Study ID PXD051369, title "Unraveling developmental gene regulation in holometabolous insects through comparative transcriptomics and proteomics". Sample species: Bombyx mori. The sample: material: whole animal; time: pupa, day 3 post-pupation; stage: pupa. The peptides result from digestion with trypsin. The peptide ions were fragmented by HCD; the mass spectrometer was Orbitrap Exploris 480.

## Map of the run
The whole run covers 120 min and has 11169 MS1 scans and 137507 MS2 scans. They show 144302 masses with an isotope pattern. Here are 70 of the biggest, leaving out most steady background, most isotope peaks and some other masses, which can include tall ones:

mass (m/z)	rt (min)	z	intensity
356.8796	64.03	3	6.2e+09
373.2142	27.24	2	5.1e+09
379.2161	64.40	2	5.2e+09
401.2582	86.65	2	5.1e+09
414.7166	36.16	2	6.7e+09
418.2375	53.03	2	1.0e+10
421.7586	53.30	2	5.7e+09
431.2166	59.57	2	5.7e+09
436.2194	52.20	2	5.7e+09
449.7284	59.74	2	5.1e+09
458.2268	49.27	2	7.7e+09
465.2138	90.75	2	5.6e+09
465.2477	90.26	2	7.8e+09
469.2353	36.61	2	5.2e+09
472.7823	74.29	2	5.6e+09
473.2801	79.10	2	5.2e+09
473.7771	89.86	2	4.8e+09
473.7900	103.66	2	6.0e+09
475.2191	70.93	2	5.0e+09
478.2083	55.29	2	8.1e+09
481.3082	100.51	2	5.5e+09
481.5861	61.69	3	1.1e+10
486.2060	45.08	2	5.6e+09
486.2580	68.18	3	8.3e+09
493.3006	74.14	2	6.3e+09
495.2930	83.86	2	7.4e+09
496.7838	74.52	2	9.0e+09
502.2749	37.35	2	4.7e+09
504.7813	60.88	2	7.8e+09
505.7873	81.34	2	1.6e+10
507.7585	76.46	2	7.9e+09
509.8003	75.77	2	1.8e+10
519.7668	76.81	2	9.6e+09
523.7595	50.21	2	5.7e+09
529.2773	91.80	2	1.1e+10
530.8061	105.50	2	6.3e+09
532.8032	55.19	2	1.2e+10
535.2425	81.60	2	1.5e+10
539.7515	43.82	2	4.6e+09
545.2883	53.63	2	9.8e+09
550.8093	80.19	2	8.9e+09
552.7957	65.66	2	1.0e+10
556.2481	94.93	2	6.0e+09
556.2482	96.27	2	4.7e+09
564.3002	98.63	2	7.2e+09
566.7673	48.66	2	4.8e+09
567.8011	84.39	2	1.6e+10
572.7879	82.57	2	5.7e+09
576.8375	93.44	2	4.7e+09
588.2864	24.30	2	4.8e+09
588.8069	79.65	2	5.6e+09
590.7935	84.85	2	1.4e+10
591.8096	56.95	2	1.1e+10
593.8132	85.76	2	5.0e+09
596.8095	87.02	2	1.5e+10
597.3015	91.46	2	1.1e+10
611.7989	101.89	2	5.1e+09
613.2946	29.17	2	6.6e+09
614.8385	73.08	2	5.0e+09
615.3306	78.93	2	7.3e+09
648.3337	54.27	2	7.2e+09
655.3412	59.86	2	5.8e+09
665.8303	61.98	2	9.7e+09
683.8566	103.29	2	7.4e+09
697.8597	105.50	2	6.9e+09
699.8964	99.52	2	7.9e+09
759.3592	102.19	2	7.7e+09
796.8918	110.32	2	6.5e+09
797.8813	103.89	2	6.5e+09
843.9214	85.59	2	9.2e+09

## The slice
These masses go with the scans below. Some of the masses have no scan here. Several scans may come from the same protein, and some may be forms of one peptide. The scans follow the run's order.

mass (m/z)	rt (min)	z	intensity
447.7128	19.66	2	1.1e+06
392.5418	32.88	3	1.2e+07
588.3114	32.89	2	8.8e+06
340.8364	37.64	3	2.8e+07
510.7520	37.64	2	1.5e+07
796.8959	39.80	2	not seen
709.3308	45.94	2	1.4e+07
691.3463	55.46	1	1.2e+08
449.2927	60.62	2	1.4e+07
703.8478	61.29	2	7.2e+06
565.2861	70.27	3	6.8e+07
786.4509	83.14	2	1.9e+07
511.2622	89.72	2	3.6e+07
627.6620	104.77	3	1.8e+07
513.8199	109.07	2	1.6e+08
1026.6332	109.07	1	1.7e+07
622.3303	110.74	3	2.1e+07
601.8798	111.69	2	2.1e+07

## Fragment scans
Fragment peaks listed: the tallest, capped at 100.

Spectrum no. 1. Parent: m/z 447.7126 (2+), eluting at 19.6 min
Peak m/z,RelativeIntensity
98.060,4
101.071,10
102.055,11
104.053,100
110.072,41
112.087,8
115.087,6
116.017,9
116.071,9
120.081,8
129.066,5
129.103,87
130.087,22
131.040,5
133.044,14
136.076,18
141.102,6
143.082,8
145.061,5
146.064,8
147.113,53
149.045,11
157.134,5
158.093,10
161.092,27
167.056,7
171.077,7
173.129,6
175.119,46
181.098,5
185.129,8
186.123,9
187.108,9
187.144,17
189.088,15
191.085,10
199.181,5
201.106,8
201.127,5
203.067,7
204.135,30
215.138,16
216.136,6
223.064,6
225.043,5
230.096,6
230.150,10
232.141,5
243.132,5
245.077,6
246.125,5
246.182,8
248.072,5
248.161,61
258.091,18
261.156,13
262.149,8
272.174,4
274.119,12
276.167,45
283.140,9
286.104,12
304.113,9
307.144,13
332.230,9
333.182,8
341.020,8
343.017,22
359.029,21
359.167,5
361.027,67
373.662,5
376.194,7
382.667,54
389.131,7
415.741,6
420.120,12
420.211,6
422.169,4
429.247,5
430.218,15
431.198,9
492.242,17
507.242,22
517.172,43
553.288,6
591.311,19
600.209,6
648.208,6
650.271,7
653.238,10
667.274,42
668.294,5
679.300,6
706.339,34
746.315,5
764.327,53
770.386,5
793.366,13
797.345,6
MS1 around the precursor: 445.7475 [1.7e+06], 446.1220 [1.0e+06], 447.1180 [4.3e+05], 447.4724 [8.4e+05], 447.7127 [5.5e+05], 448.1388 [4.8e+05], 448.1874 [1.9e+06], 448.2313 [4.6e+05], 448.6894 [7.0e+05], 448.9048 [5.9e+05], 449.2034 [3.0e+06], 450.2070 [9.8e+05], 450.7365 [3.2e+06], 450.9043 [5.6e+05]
Putative IDs:
1. TSDVTDTR	99%
Protein: RNA helicase (A0A8R2LZM7)
Fragment annotation:
- 175.12: y_1
- 276.17: y_2
- 706.34: y_6
- 161.09: a_2
- 591.31: y_5
- 492.24: y_4
- 189.09: b_2
- 793.37: y_7
- 286.10: b_3-H2O
- 158.09: y_1-NH3
- 304.11: b_3
- 112.09: immonium R-NH3
- 171.08: b_2-H2O

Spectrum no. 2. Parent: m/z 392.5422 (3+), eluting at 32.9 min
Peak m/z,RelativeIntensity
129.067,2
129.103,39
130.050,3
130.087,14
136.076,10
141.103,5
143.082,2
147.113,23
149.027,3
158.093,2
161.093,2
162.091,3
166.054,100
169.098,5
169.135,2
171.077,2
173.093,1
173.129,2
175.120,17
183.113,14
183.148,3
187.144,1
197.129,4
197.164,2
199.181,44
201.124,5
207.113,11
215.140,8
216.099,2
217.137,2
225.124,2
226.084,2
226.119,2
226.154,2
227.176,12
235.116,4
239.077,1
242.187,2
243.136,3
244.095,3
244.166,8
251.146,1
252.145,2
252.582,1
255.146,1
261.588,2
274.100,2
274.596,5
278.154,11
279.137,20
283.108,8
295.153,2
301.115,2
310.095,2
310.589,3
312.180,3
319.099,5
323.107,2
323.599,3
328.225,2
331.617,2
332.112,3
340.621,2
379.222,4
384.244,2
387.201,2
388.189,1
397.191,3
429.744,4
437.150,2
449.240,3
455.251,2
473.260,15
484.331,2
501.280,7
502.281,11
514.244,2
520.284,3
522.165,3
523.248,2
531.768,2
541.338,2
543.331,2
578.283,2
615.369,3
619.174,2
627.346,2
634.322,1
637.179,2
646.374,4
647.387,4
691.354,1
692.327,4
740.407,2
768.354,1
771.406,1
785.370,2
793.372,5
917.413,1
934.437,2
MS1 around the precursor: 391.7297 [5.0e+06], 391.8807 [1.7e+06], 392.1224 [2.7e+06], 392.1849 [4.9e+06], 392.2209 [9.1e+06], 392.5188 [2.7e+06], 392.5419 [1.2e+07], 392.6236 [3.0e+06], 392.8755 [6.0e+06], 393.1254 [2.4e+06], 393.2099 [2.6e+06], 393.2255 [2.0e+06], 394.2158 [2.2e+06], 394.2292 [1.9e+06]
Putative IDs:
1. LKNEGNELMK	90%
Protein: SGTA homodimerisation domain-containing protein (A0A8R2DLT3)
Fragment annotation:
- 129.10: y_1-H2O
- 147.11: y_1
- 130.09: y_1-NH3
- 278.15: y_2
- 520.28: y_4
- 243.14: b_4²⁺
- 531.77: y_9²⁺
- 523.25: y_9-NH3²⁺
- 934.44: y_8
- 242.19: b_2
- 785.37: b_7
- 768.35: b_7-NH3
- 917.41: y_8-NH3
- 691.35: y_6
- 634.32: y_5

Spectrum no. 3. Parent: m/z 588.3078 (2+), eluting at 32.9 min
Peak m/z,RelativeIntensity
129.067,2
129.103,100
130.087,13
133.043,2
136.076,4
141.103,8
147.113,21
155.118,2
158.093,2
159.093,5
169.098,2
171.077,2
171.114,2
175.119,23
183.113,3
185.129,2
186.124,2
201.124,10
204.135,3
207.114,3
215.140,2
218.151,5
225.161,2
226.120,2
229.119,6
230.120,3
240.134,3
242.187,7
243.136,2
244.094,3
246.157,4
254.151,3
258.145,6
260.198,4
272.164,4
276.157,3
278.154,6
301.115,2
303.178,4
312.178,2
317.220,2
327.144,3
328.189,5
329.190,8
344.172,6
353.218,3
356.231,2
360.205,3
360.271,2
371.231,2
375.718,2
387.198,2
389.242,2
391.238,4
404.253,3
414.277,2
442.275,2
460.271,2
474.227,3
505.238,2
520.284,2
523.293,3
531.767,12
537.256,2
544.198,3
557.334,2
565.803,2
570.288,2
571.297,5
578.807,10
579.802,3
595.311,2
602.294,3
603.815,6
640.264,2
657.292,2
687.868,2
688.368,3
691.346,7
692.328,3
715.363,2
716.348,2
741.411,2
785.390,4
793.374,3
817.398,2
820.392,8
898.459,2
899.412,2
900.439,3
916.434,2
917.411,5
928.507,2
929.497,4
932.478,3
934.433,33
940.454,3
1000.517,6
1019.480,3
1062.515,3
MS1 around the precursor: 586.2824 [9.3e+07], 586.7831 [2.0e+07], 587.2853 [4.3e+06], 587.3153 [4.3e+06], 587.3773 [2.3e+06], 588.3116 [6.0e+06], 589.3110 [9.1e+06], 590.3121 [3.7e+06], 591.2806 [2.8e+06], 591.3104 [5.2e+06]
The same neutral mass as scan 2, at another charge and at about the same time. Shared peaks include scan 2's b_2, y_1, y_2, y_4, y_6, y_8 and y_9²⁺.
Putative IDs:
1. LKNEGNELMK	99%
Protein: SGTA homodimerisation domain-containing protein (A0A8R2DLT3)
Fragment annotation:
- 129.10: y_1-H2O
- 934.43: y_8
- 147.11: y_1
- 130.09: y_1-NH3
- 531.77: y_9²⁺
- 820.39: y_7
- 691.35: y_6
- 242.19: b_2
- 278.15: y_2
- 917.41: y_8-NH3
- 391.24: y_3
- 579.80: prec-NH3²⁺
- 356.23: b_3
- 520.28: y_4
- 301.12: internal-NEG
- 225.16: b_2-NH3
- 898.46: b_8

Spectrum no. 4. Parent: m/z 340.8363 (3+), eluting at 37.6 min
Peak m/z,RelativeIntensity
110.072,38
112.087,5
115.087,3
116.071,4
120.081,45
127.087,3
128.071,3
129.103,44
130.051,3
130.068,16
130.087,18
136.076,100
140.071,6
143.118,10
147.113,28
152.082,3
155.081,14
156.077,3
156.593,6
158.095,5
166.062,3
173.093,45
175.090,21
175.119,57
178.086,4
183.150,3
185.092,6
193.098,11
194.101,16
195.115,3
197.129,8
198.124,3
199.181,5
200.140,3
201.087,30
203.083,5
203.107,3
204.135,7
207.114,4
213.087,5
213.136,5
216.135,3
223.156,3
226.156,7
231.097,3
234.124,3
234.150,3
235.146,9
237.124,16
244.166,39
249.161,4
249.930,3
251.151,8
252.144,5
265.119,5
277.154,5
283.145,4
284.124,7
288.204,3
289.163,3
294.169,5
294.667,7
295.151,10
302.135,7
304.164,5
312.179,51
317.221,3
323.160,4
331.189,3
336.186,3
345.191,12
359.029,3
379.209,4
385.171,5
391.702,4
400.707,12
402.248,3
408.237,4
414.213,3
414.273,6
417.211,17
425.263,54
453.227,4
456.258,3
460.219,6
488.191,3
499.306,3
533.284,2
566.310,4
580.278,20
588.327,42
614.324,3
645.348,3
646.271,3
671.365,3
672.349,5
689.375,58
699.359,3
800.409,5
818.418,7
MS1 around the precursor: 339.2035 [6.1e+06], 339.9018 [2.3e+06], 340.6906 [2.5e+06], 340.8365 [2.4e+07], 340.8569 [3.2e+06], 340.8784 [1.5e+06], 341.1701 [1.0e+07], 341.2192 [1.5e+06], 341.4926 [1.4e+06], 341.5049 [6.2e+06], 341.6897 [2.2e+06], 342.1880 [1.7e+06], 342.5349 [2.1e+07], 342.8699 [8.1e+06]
Putative IDs:
1. MAETYLHR	99%
Protein: RNA helicase (A0A8R2LZM7)
Fragment annotation:
- 136.08: immonium Y
- 689.38: y_5
- 175.12: y_1
- 425.26: y_3
- 312.18: y_2
- 173.09: internal-AE-CO
- 588.33: y_4
- 110.07: immonium H
- 201.09: internal-AE
- 175.09: a_2
- 237.12: internal-TY-CO
- 400.71: y_6-H2O²⁺
- 345.19: y_5²⁺
- 295.15: y_2-NH3
- 251.15: internal-LH
- 818.42: y_6
- 284.12: internal-AET-H2O
- 294.67: y_4²⁺
- 302.14: internal-AET
- 156.59: y_2²⁺
- 213.09: internal-ET-H2O
- 203.08: b_2
- 158.10: y_1-NH3
- 277.15: internal-YL
- 265.12: internal-TY
- 112.09: immonium R-NH3
- 800.41: y_6-H2O
- 672.35: y_5-NH3
- 294.17: y_2-H2O
- 213.14: y_3²⁺
- 408.24: y_3-NH3
- 249.16: internal-YL-CO
- 336.19: y_5-H2O²⁺
- 223.16: internal-LH-CO
- 671.37: y_5-H2O
- 231.10: internal-ET
- 414.21: internal-YLH

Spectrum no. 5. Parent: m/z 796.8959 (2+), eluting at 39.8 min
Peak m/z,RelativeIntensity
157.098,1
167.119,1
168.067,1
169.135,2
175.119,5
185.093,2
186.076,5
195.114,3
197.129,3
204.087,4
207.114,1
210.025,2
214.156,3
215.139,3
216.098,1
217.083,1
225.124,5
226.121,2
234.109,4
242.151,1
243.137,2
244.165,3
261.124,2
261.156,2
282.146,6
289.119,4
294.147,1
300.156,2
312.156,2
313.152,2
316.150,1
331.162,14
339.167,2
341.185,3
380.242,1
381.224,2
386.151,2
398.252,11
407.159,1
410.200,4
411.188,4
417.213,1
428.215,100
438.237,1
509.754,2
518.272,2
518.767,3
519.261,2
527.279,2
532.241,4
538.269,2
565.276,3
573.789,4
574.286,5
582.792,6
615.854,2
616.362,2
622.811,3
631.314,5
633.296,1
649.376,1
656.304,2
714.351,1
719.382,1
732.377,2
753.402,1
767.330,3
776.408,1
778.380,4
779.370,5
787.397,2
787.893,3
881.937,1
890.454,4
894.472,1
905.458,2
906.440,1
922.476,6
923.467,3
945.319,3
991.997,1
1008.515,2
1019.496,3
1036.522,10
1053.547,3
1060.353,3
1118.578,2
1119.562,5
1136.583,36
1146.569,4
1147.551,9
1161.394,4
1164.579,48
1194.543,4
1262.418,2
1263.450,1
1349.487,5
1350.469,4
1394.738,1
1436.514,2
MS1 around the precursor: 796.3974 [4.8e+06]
Putative IDs:
1. QLRPPGSGENQPPSQ isolated at M+1	99%
Protein: SGTA homodimerisation domain-containing protein (A0A8R2DLT3)
Fragment annotation:
- 428.22: y_4
- 1164.58: b_11
- 1136.58: a_11
- 331.16: y_3
- 398.25: b_3
- 1036.52: b_10
- 1147.55: b_11-NH3
- 282.15: internal-PPS
- 582.79: b_11²⁺
- 922.48: b_9
- 631.31: b_12²⁺
- 574.29: b_11-H2O²⁺ M+1
- 225.12: b_2-NH3
- 411.19: y_4-NH3
- 573.79: b_11-H2O²⁺
- 234.11: y_2
- 1194.54: y_12
- 1146.57: b_11-H2O
- 410.20: y_4-H2O
- 787.89: prec-H2O²⁺ M+1
- 195.11: internal-PP
- 622.81: b_12-NH3²⁺
- 1019.50: b_10-NH3
- 518.77: b_10²⁺
- 214.16: a_2
- 381.22: b_3-NH3
- 313.15: y_3-H2O
- 905.46: b_9-NH3
- 185.09: internal-PS
- 538.27: y_5-H2O
- 339.17: internal-PPGS
- 787.40: prec-H2O²⁺
- 509.75: b_10-H2O²⁺
- 226.12: internal-QP
- 380.24: b_3-H2O
- 167.12: internal-PP-CO
- 216.10: y_2-H2O
- 242.15: b_2
- 776.41: b_8-NH3
- 217.08: y_2-NH3
- 157.10: internal-PS-CO
- 649.38: b_6
- 714.35: b_14-H2O²⁺
- 719.38: b_7-NH3

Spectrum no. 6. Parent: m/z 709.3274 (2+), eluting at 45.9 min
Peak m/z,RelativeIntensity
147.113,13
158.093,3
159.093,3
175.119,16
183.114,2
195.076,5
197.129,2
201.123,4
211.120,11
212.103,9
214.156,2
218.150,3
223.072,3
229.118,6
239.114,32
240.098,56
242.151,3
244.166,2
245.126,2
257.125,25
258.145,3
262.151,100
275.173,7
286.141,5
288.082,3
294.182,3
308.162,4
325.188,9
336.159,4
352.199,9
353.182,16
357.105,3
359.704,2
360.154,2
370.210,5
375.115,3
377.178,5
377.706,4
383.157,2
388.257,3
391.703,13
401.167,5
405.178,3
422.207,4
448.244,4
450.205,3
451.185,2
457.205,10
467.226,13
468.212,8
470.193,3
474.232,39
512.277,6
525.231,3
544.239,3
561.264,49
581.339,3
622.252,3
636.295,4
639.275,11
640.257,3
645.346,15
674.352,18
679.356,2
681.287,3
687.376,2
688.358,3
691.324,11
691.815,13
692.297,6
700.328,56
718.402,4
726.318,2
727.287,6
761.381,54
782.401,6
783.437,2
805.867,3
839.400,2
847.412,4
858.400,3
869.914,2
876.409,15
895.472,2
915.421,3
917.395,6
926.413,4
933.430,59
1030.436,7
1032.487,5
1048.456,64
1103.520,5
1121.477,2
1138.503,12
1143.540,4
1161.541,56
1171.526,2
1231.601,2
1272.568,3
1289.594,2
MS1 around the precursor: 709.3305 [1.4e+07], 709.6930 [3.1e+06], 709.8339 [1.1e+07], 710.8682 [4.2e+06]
Putative IDs:
1. QQLDGDSLSPDSR	90%
Protein: SGTA homodimerisation domain-containing protein (A0A8R2DLT3)
Fragment annotation:
- 262.15: y_2
- 1048.46: y_10
- 933.43: y_9
- 1161.54: y_11
- 240.10: b_2-NH3
- 700.33: prec-H2O²⁺
- 761.38: y_7
- 561.26: y_5
- 474.23: y_4
- 239.11: b_2-H2O
- 257.13: b_2
- 674.35: y_6
- 353.18: b_3-NH3
- 175.12: y_1
- 876.41: y_8
- 1138.50: b_11-H2O
- 639.28: b_6-H2O
- 457.21: y_4-NH3
- 352.20: b_3-H2O
- 468.21: b_4-NH3
- 229.12: internal-LD
- 727.29: b_7-NH3
- 401.17: internal-LDGD
- 370.21: b_3
- 286.14: internal-LDG
- 377.18: y_3
- 201.12: internal-SL
- 636.30: y_12-H2O²⁺
- 1143.54: y_11-H2O
- 525.23: b_5-NH3
- 915.42: y_9-H2O
- 640.26: b_6-NH3
- 288.08: internal-DGD
- 375.12: internal-DGDS
- 158.09: y_1-NH3
- 1272.57: y_12-NH3
- 242.15: internal-QL
- 858.40: y_8-H2O
- 544.24: y_5-NH3
- 245.13: y_2-NH3
- 183.11: internal-SL-H2O
- 214.16: internal-QL-CO
- 360.15: y_3-NH3
- 1289.59: y_12
- 839.40: b_8-H2O

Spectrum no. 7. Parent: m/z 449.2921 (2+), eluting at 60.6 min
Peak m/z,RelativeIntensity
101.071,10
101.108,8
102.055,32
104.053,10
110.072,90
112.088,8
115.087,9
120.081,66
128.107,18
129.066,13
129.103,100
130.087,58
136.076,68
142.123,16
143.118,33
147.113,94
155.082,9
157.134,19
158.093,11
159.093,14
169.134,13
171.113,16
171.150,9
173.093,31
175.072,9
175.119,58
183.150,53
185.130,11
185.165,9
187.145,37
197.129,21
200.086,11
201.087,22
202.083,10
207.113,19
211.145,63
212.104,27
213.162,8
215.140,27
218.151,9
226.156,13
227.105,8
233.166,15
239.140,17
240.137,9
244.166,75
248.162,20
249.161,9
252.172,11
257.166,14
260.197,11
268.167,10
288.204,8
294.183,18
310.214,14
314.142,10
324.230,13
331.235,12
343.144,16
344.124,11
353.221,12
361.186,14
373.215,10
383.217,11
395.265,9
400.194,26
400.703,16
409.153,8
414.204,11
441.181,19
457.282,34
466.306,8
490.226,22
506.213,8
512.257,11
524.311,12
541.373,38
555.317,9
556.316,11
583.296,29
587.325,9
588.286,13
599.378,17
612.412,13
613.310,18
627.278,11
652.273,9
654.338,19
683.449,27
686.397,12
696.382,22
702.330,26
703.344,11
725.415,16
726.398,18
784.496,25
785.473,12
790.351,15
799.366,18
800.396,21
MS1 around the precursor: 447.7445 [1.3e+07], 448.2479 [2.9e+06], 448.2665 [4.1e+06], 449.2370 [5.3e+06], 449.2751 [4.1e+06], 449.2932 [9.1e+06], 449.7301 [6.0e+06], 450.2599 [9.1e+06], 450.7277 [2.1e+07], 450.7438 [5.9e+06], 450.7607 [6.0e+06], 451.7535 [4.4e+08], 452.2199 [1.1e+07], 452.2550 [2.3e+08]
Putative IDs:
1. ITAAPLIAK	98%
Protein: Putative cuticle protein (BmorCPR79, C0H6S1)
Fragment annotation:
- 129.10: y_1-H2O
- 147.11: y_1
- 130.09: y_1-NH3
- 541.37: y_5
- 187.15: a_2
- 683.45: y_7
- 215.14: b_2
- 784.50: y_8
- 197.13: b_2-H2O
- 612.41: y_6
- 331.24: y_3
- 268.17: b_3-H2O
- 218.15: y_2
- 101.11: immonium K

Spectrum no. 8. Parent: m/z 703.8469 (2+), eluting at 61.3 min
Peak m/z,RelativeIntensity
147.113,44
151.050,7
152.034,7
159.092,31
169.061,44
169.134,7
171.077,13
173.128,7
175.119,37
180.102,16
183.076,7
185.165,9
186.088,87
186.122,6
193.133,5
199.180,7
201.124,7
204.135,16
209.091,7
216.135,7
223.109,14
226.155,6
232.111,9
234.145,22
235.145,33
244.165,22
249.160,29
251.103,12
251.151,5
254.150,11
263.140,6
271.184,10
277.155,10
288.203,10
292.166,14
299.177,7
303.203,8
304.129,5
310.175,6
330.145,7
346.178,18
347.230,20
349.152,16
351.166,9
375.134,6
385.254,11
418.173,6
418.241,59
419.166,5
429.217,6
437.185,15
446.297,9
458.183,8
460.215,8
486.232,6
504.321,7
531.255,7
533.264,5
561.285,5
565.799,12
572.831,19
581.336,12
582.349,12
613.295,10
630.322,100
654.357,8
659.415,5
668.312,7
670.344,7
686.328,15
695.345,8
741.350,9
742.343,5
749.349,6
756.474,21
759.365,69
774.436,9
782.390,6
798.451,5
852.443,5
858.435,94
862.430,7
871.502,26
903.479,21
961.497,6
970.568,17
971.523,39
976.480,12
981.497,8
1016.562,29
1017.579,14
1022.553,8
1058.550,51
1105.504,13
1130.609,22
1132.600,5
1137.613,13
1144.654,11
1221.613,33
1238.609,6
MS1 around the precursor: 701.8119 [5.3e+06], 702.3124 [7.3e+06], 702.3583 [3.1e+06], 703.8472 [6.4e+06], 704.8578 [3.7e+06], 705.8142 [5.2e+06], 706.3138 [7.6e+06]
Putative IDs:
1. GQYSLVEPDGSVR	99%
Protein: Putative cuticle protein (BmorCPR79, C0H6S1)
Fragment annotation:
- 630.32: y_6
- 858.44: y_8
- 186.09: b_2
- 759.37: y_7
- 418.24: y_4
- 1058.55: y_10
- 169.06: b_2-NH3
- 971.52: y_9
- 175.12: y_1
- 1221.61: y_11
- 349.15: b_3
- 223.11: internal-YS-CO
- 251.10: internal-YS
- 613.30: y_6-NH3
- 741.35: y_7-H2O
- 201.12: internal-SL
- 531.26: b_5-H2O
- 173.13: internal-SL-CO
- 418.17: b_4-H2O
- 533.26: y_5
- 742.34: y_7-NH3

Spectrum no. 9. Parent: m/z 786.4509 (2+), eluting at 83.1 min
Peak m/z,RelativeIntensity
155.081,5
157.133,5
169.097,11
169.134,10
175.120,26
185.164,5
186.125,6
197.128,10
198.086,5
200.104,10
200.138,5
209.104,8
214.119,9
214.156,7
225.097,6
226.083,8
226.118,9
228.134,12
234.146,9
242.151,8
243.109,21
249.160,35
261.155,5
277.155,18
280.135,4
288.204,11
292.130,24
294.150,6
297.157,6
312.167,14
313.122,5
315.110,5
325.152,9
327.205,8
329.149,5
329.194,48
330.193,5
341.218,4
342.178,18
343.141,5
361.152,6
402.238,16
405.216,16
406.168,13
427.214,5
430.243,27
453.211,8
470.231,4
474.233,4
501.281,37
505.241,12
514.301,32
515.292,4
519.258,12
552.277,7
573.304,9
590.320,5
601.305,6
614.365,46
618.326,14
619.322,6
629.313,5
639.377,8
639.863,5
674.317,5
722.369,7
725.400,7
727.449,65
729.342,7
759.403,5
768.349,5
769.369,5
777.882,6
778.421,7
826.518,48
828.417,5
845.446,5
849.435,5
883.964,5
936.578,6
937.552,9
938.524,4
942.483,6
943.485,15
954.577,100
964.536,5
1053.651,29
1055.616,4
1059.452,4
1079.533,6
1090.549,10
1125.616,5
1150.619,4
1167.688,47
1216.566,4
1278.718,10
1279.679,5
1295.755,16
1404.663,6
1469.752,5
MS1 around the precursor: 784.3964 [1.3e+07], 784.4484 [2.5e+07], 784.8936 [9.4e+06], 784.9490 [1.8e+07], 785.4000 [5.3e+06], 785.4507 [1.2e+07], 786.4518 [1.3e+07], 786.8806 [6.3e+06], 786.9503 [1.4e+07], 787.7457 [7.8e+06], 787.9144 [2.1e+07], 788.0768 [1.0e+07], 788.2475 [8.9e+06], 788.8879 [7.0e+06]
Putative IDs:
1. IYQNVQVIIATPGR	99%
Protein: RNA helicase (A0A8R2LZM7)
Fragment annotation:
- 954.58: y_9
- 727.45: y_7
- 329.19: y_3
- 826.52: y_8
- 1167.69: y_11
- 614.37: y_6
- 501.28: y_5
- 249.16: a_2
- 1053.65: y_10
- 430.24: y_4
- 175.12: y_1
- 292.13: internal-YQ
- 243.11: internal-QN
- 277.16: b_2
- 342.18: internal-QNV
- 405.22: b_3
- 1295.76: y_12
- 618.33: b_5
- 312.17: y_3-NH3
- 519.26: b_4
- 228.13: internal-VQ
- 505.24: internal-YQNV
- 1278.72: y_12-NH3
- 937.55: y_9-NH3
- 214.12: internal-NV
- 327.21: internal-VQV
- 639.38: y_12-H2O²⁺
- 186.13: internal-NV-CO
- 601.31: b_5-NH3
- 845.45: b_7
- 639.86: y_12-NH3²⁺
- 200.14: internal-VQ-CO
- 155.08: internal-PG
- 341.22: internal-QVI

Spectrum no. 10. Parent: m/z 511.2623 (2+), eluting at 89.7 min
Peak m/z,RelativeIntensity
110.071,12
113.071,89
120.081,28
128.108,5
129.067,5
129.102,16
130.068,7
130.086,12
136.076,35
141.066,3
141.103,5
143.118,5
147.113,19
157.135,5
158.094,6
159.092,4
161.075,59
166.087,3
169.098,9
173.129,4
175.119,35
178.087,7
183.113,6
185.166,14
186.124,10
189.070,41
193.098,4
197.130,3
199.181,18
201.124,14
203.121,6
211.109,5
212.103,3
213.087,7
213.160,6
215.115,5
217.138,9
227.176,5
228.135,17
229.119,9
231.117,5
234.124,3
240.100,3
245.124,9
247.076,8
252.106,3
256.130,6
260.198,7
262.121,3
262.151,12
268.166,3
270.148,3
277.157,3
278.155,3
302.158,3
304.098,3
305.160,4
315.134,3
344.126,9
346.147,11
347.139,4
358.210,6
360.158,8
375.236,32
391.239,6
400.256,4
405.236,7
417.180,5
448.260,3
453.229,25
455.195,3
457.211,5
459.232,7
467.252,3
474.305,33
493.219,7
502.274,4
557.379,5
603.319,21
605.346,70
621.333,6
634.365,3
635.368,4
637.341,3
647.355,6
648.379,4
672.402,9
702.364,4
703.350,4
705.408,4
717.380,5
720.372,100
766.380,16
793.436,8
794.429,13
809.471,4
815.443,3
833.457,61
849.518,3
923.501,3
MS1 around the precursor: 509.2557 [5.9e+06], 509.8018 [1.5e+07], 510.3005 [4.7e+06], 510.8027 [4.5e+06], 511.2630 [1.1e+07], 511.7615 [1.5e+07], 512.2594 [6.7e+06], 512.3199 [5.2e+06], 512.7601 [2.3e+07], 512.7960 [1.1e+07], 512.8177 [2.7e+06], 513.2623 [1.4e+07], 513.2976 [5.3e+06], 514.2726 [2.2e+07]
Putative IDs:
1. GMLDMVISR	99%
Protein: RNA helicase (A0A8R2LZM7)
Fragment annotation:
- 720.37: y_6
- 605.35: y_5
- 833.46: y_7
- 161.08: a_2
- 189.07: b_2
- 175.12: y_1
- 474.31: y_4
- 375.24: y_3
- 185.17: internal-VI-CO
- 201.12: internal-IS
- 262.15: y_2
- 229.12: internal-LD
- 245.12: y_2-NH3
- 360.16: internal-MLD
- 247.08: internal-DM
- 459.23: internal-LDMV
- 203.12: internal-MV-CO
- 158.09: y_1-NH3
- 183.11: internal-IS-H2O
- 213.16: internal-VI
- 358.21: y_3-NH3
- 231.12: internal-MV
- 417.18: b_4
- 702.36: y_6-H2O
- 703.35: y_6-NH3
- 173.13: internal-IS-CO
- 302.16: b_3
- 815.44: y_7-H2O

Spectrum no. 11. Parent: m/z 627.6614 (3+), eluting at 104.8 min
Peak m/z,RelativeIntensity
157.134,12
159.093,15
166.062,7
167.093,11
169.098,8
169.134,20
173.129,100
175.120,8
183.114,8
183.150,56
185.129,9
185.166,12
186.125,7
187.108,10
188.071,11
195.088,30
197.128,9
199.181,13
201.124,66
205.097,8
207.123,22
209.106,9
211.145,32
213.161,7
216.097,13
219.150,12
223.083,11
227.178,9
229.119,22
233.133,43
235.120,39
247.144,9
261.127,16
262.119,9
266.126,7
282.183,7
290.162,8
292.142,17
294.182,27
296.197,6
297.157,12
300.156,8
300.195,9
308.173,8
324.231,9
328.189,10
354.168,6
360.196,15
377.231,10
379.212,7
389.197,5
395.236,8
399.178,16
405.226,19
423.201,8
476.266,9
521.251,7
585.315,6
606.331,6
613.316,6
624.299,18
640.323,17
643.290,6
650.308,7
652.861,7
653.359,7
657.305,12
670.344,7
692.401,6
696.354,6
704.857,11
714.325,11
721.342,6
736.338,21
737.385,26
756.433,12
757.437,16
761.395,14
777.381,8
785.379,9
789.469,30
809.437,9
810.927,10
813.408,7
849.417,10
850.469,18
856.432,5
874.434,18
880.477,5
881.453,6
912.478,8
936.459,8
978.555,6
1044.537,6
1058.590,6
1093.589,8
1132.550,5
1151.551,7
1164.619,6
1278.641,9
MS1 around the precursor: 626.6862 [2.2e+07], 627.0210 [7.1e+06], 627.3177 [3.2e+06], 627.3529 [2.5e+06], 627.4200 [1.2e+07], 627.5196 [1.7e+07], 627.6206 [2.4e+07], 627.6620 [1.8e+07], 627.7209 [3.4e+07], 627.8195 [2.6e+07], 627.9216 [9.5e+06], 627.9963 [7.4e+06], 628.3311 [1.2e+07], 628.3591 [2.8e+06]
Putative IDs:
1. M(+15.99)LVLDEADKLLSQDFK	99%
Protein: RNA helicase (A0A8R2LZM7)
Fragment annotation:
- 233.13: a_2
- 294.18: y_2
- 737.39: y_6
- 624.30: y_5
- 850.47: y_7
- 261.13: b_2
- 360.20: b_3
- 761.40: y_13²⁺
- 704.86: y_12²⁺
- 810.93: y_14²⁺
- 197.13: b_2-CH4SO
- 1093.59: y_9
- 606.33: prec-CH4SO³⁺
- 978.56: y_8
- 1164.62: y_10
- 296.20: b_3-CH4SO

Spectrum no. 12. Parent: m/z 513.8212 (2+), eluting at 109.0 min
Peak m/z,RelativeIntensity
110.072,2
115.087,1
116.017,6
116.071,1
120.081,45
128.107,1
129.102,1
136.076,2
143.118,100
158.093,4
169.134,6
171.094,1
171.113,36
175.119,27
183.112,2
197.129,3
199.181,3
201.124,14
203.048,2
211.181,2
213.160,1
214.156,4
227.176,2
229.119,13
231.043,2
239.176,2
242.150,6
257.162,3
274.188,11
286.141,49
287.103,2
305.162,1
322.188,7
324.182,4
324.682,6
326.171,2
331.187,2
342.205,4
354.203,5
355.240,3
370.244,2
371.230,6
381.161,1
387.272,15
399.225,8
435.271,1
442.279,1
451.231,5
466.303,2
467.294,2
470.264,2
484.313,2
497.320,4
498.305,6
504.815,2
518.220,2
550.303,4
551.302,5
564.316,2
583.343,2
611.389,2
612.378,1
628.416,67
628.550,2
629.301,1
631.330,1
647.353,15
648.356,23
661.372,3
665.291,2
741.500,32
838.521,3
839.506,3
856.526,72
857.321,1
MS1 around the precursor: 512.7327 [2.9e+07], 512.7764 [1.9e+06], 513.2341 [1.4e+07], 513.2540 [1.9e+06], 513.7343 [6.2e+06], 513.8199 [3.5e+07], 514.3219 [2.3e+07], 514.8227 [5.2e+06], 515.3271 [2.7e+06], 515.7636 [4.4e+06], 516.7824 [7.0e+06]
Putative IDs:
1. GLDLLQLVR	99%
Protein: SGTA homodimerisation domain-containing protein (A0A8R2DLT3)
Fragment annotation:
- 143.12: a_2
- 856.53: y_7
- 628.42: y_5
- 286.14: b_3
- 171.11: b_2
- 741.50: y_6
- 175.12: y_1
- 387.27: y_3
- 201.12: internal-LD-CO
- 229.12: internal-LD
- 274.19: y_2
- 399.23: b_4
- 498.31: y_4-NH3
- 371.23: a_4
- 242.15: internal-LQ
- 497.32: y_4-H2O
- 214.16: internal-LQ-CO
- 158.09: y_1-NH3
- 342.21: internal-LDL
- 839.51: y_7-NH3
- 257.16: y_2-NH3
- 199.18: internal-LL-CO
- 838.52: y_7-H2O
- 370.24: y_3-NH3
- 470.26: internal-DLLQ
- 611.39: y_5-NH3
- 227.18: internal-LL
- 504.82: prec-H2O²⁺
- 213.16: internal-LV

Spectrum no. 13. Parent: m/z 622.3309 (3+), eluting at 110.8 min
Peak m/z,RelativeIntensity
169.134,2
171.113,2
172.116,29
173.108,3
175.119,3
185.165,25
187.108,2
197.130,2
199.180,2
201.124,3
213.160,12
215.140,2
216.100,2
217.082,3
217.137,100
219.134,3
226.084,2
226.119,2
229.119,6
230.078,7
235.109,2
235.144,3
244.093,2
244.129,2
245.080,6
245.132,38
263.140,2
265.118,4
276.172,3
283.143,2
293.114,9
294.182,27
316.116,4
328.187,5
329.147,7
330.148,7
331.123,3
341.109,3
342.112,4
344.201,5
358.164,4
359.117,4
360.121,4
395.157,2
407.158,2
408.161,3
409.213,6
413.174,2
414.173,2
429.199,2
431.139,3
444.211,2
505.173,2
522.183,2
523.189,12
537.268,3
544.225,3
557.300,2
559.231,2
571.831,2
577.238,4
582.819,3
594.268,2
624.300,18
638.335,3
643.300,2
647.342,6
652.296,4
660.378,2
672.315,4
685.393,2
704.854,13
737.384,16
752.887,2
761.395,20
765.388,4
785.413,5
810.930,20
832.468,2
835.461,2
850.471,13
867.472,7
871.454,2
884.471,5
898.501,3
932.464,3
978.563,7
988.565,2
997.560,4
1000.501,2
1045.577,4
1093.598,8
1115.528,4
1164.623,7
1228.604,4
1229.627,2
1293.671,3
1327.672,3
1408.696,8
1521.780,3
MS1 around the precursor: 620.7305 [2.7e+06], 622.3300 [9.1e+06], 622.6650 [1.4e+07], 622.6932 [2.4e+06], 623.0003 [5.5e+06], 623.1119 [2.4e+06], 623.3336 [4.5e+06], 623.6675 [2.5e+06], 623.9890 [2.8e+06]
Against scan 11, this peptide measures about 15.99 Da lighter. Shared peaks include scan 11's y_6, y_7, y_8, y_9, y_10, y_12²⁺, y_13²⁺ and y_14²⁺. Shifted by that mass: scan 11's b_2 to 245.13, b_3 to 344.20.
Putative IDs:
1. MLVLDEADKLLSQDFK	99%
Protein: RNA helicase (A0A8R2LZM7)
Fragment annotation:
- 217.14: a_2
- 245.13: b_2
- 294.18: y_2
- 185.17: internal-LV-CO
- 810.93: y_14²⁺
- 761.40: y_13²⁺
- 624.30: y_5
- 737.38: y_6
- 704.85: y_12²⁺
- 850.47: y_7
- 213.16: internal-LV
- 1408.70: y_12
- 1093.60: y_9
- 978.56: y_8
- 1164.62: y_10
- 867.47: y_15²⁺
- 409.21: y_3
- 229.12: internal-LD
- 647.34: y_11²⁺
- 328.19: internal-VLD
- 344.20: b_3
- 358.16: internal-LDE
- 316.12: internal-DEA
- 331.12: internal-SQD
- 431.14: internal-DEAD
- 582.82: y_10²⁺
- 276.17: y_2-H2O
- 537.27: y_4
- 638.34: y_11-H2O²⁺
- 1521.78: y_13
- 1293.67: y_11
- 201.12: internal-LS
- 244.13: internal-DK
- 444.21: internal-EADK
- 244.09: internal-QD
- 429.20: internal-LDEA
- 216.10: internal-SQ
- 752.89: y_13-NH3²⁺

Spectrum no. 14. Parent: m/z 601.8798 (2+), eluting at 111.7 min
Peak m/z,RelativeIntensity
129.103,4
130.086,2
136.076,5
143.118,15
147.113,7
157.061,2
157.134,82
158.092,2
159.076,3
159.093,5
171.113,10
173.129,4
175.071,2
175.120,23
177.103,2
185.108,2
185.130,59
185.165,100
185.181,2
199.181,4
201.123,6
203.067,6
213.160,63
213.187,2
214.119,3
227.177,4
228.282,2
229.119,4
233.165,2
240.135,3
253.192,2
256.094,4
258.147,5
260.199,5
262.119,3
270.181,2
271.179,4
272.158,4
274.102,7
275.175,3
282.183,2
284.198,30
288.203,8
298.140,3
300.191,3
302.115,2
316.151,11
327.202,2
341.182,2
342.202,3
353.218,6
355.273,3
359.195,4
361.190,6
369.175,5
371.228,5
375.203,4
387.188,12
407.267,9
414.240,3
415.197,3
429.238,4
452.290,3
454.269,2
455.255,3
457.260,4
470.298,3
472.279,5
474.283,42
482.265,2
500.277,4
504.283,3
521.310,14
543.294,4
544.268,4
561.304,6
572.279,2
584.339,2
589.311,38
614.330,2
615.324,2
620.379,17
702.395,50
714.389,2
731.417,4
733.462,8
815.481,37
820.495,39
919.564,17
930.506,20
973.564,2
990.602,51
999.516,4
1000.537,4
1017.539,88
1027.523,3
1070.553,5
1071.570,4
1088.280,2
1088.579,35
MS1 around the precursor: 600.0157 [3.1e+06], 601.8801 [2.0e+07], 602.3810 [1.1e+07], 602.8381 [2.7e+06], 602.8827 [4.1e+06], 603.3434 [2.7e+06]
Putative IDs:
1. IVAVSIVNFLK	99%
Protein: SGTA homodimerisation domain-containing protein (A0A8R2DLT3)
Fragment annotation:
- 185.17: a_2
- 213.16: b_2
- 990.60: y_9
- 820.50: y_7
- 284.20: b_3
- 620.38: y_5
- 919.56: y_8
- 521.31: y_4
- 407.27: y_3
- 733.46: y_6
- 147.11: y_1
- 361.19: internal-VNF
- 260.20: y_2
- 258.15: internal-AVS
- 371.23: internal-AVSI
- 129.10: y_1-H2O
- 375.20: internal-NFL
- 504.28: y_4-NH3
- 414.24: internal-SIVN
- 300.19: internal-VSI
- 470.30: b_5
- 240.14: internal-AVS-H2O
- 452.29: b_5-H2O
- 130.09: y_1-NH3
- 282.18: internal-VSI-H2O
- 327.20: internal-IVN
- 270.18: internal-VAV
Probably mixed in: LASDLLDWIR/2 at m/z 601.33, with y_1 175.12, b_2 185.13, y_2 288.20, b_4 387.19, y_3 474.28, b_5 500.28, y_4 589.31, y_5 702.40, y_6 815.48, y_7 930.51, y_8 1017.54, y_9 1088.58

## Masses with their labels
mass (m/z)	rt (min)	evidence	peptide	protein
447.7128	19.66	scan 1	TSDVTDTR	RNA helicase (A0A8R2LZM7)
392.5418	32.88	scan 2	LKNEGNELMK	SGTA homodimerisation domain-containing protein (A0A8R2DLT3)
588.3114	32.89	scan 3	LKNEGNELMK	SGTA homodimerisation domain-containing protein (A0A8R2DLT3)
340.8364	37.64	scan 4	MAETYLHR	RNA helicase (A0A8R2LZM7)
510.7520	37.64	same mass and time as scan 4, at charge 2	MAETYLHR	RNA helicase (A0A8R2LZM7)
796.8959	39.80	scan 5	QLRPPGSGENQPPSQ isolated at M+1	SGTA homodimerisation domain-containing protein (A0A8R2DLT3)
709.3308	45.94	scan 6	QQLDGDSLSPDSR	SGTA homodimerisation domain-containing protein (A0A8R2DLT3)
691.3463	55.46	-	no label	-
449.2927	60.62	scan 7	ITAAPLIAK	BmorCPR79
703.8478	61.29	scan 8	GQYSLVEPDGSVR	BmorCPR79
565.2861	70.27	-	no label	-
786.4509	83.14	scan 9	IYQNVQVIIATPGR	RNA helicase (A0A8R2LZM7)
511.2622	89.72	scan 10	GMLDMVISR	RNA helicase (A0A8R2LZM7)
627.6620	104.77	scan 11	M(+15.99)LVLDEADKLLSQDFK	RNA helicase (A0A8R2LZM7)
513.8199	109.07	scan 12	GLDLLQLVR	SGTA homodimerisation domain-containing protein (A0A8R2DLT3)
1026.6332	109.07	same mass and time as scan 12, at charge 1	GLDLLQLVR	SGTA homodimerisation domain-containing protein (A0A8R2DLT3)
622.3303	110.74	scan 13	MLVLDEADKLLSQDFK	RNA helicase (A0A8R2LZM7)
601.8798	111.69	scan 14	IVAVSIVNFLK	SGTA homodimerisation domain-containing protein (A0A8R2DLT3)

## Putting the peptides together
- Scans 1, 4, 9, 10, 11 and 13: 5 peptides of RNA helicase (A0A8R2LZM7). These scans cover residues 48-55, 172-185, 202-226 and 374-381 of its 441 residues.
- Scans 2, 3, 5, 6, 12 and 14: 5 peptides of SGTA homodimerisation domain-containing protein (A0A8R2DLT3). These scans cover residues 7-30, 54-62, 77-86 and 271-285 of its 285 residues.
- Scans 7 and 8: 2 peptides of Putative cuticle protein (BmorCPR79, C0H6S1). These scans cover residues 136-144 and 424-436 of its 460 residues.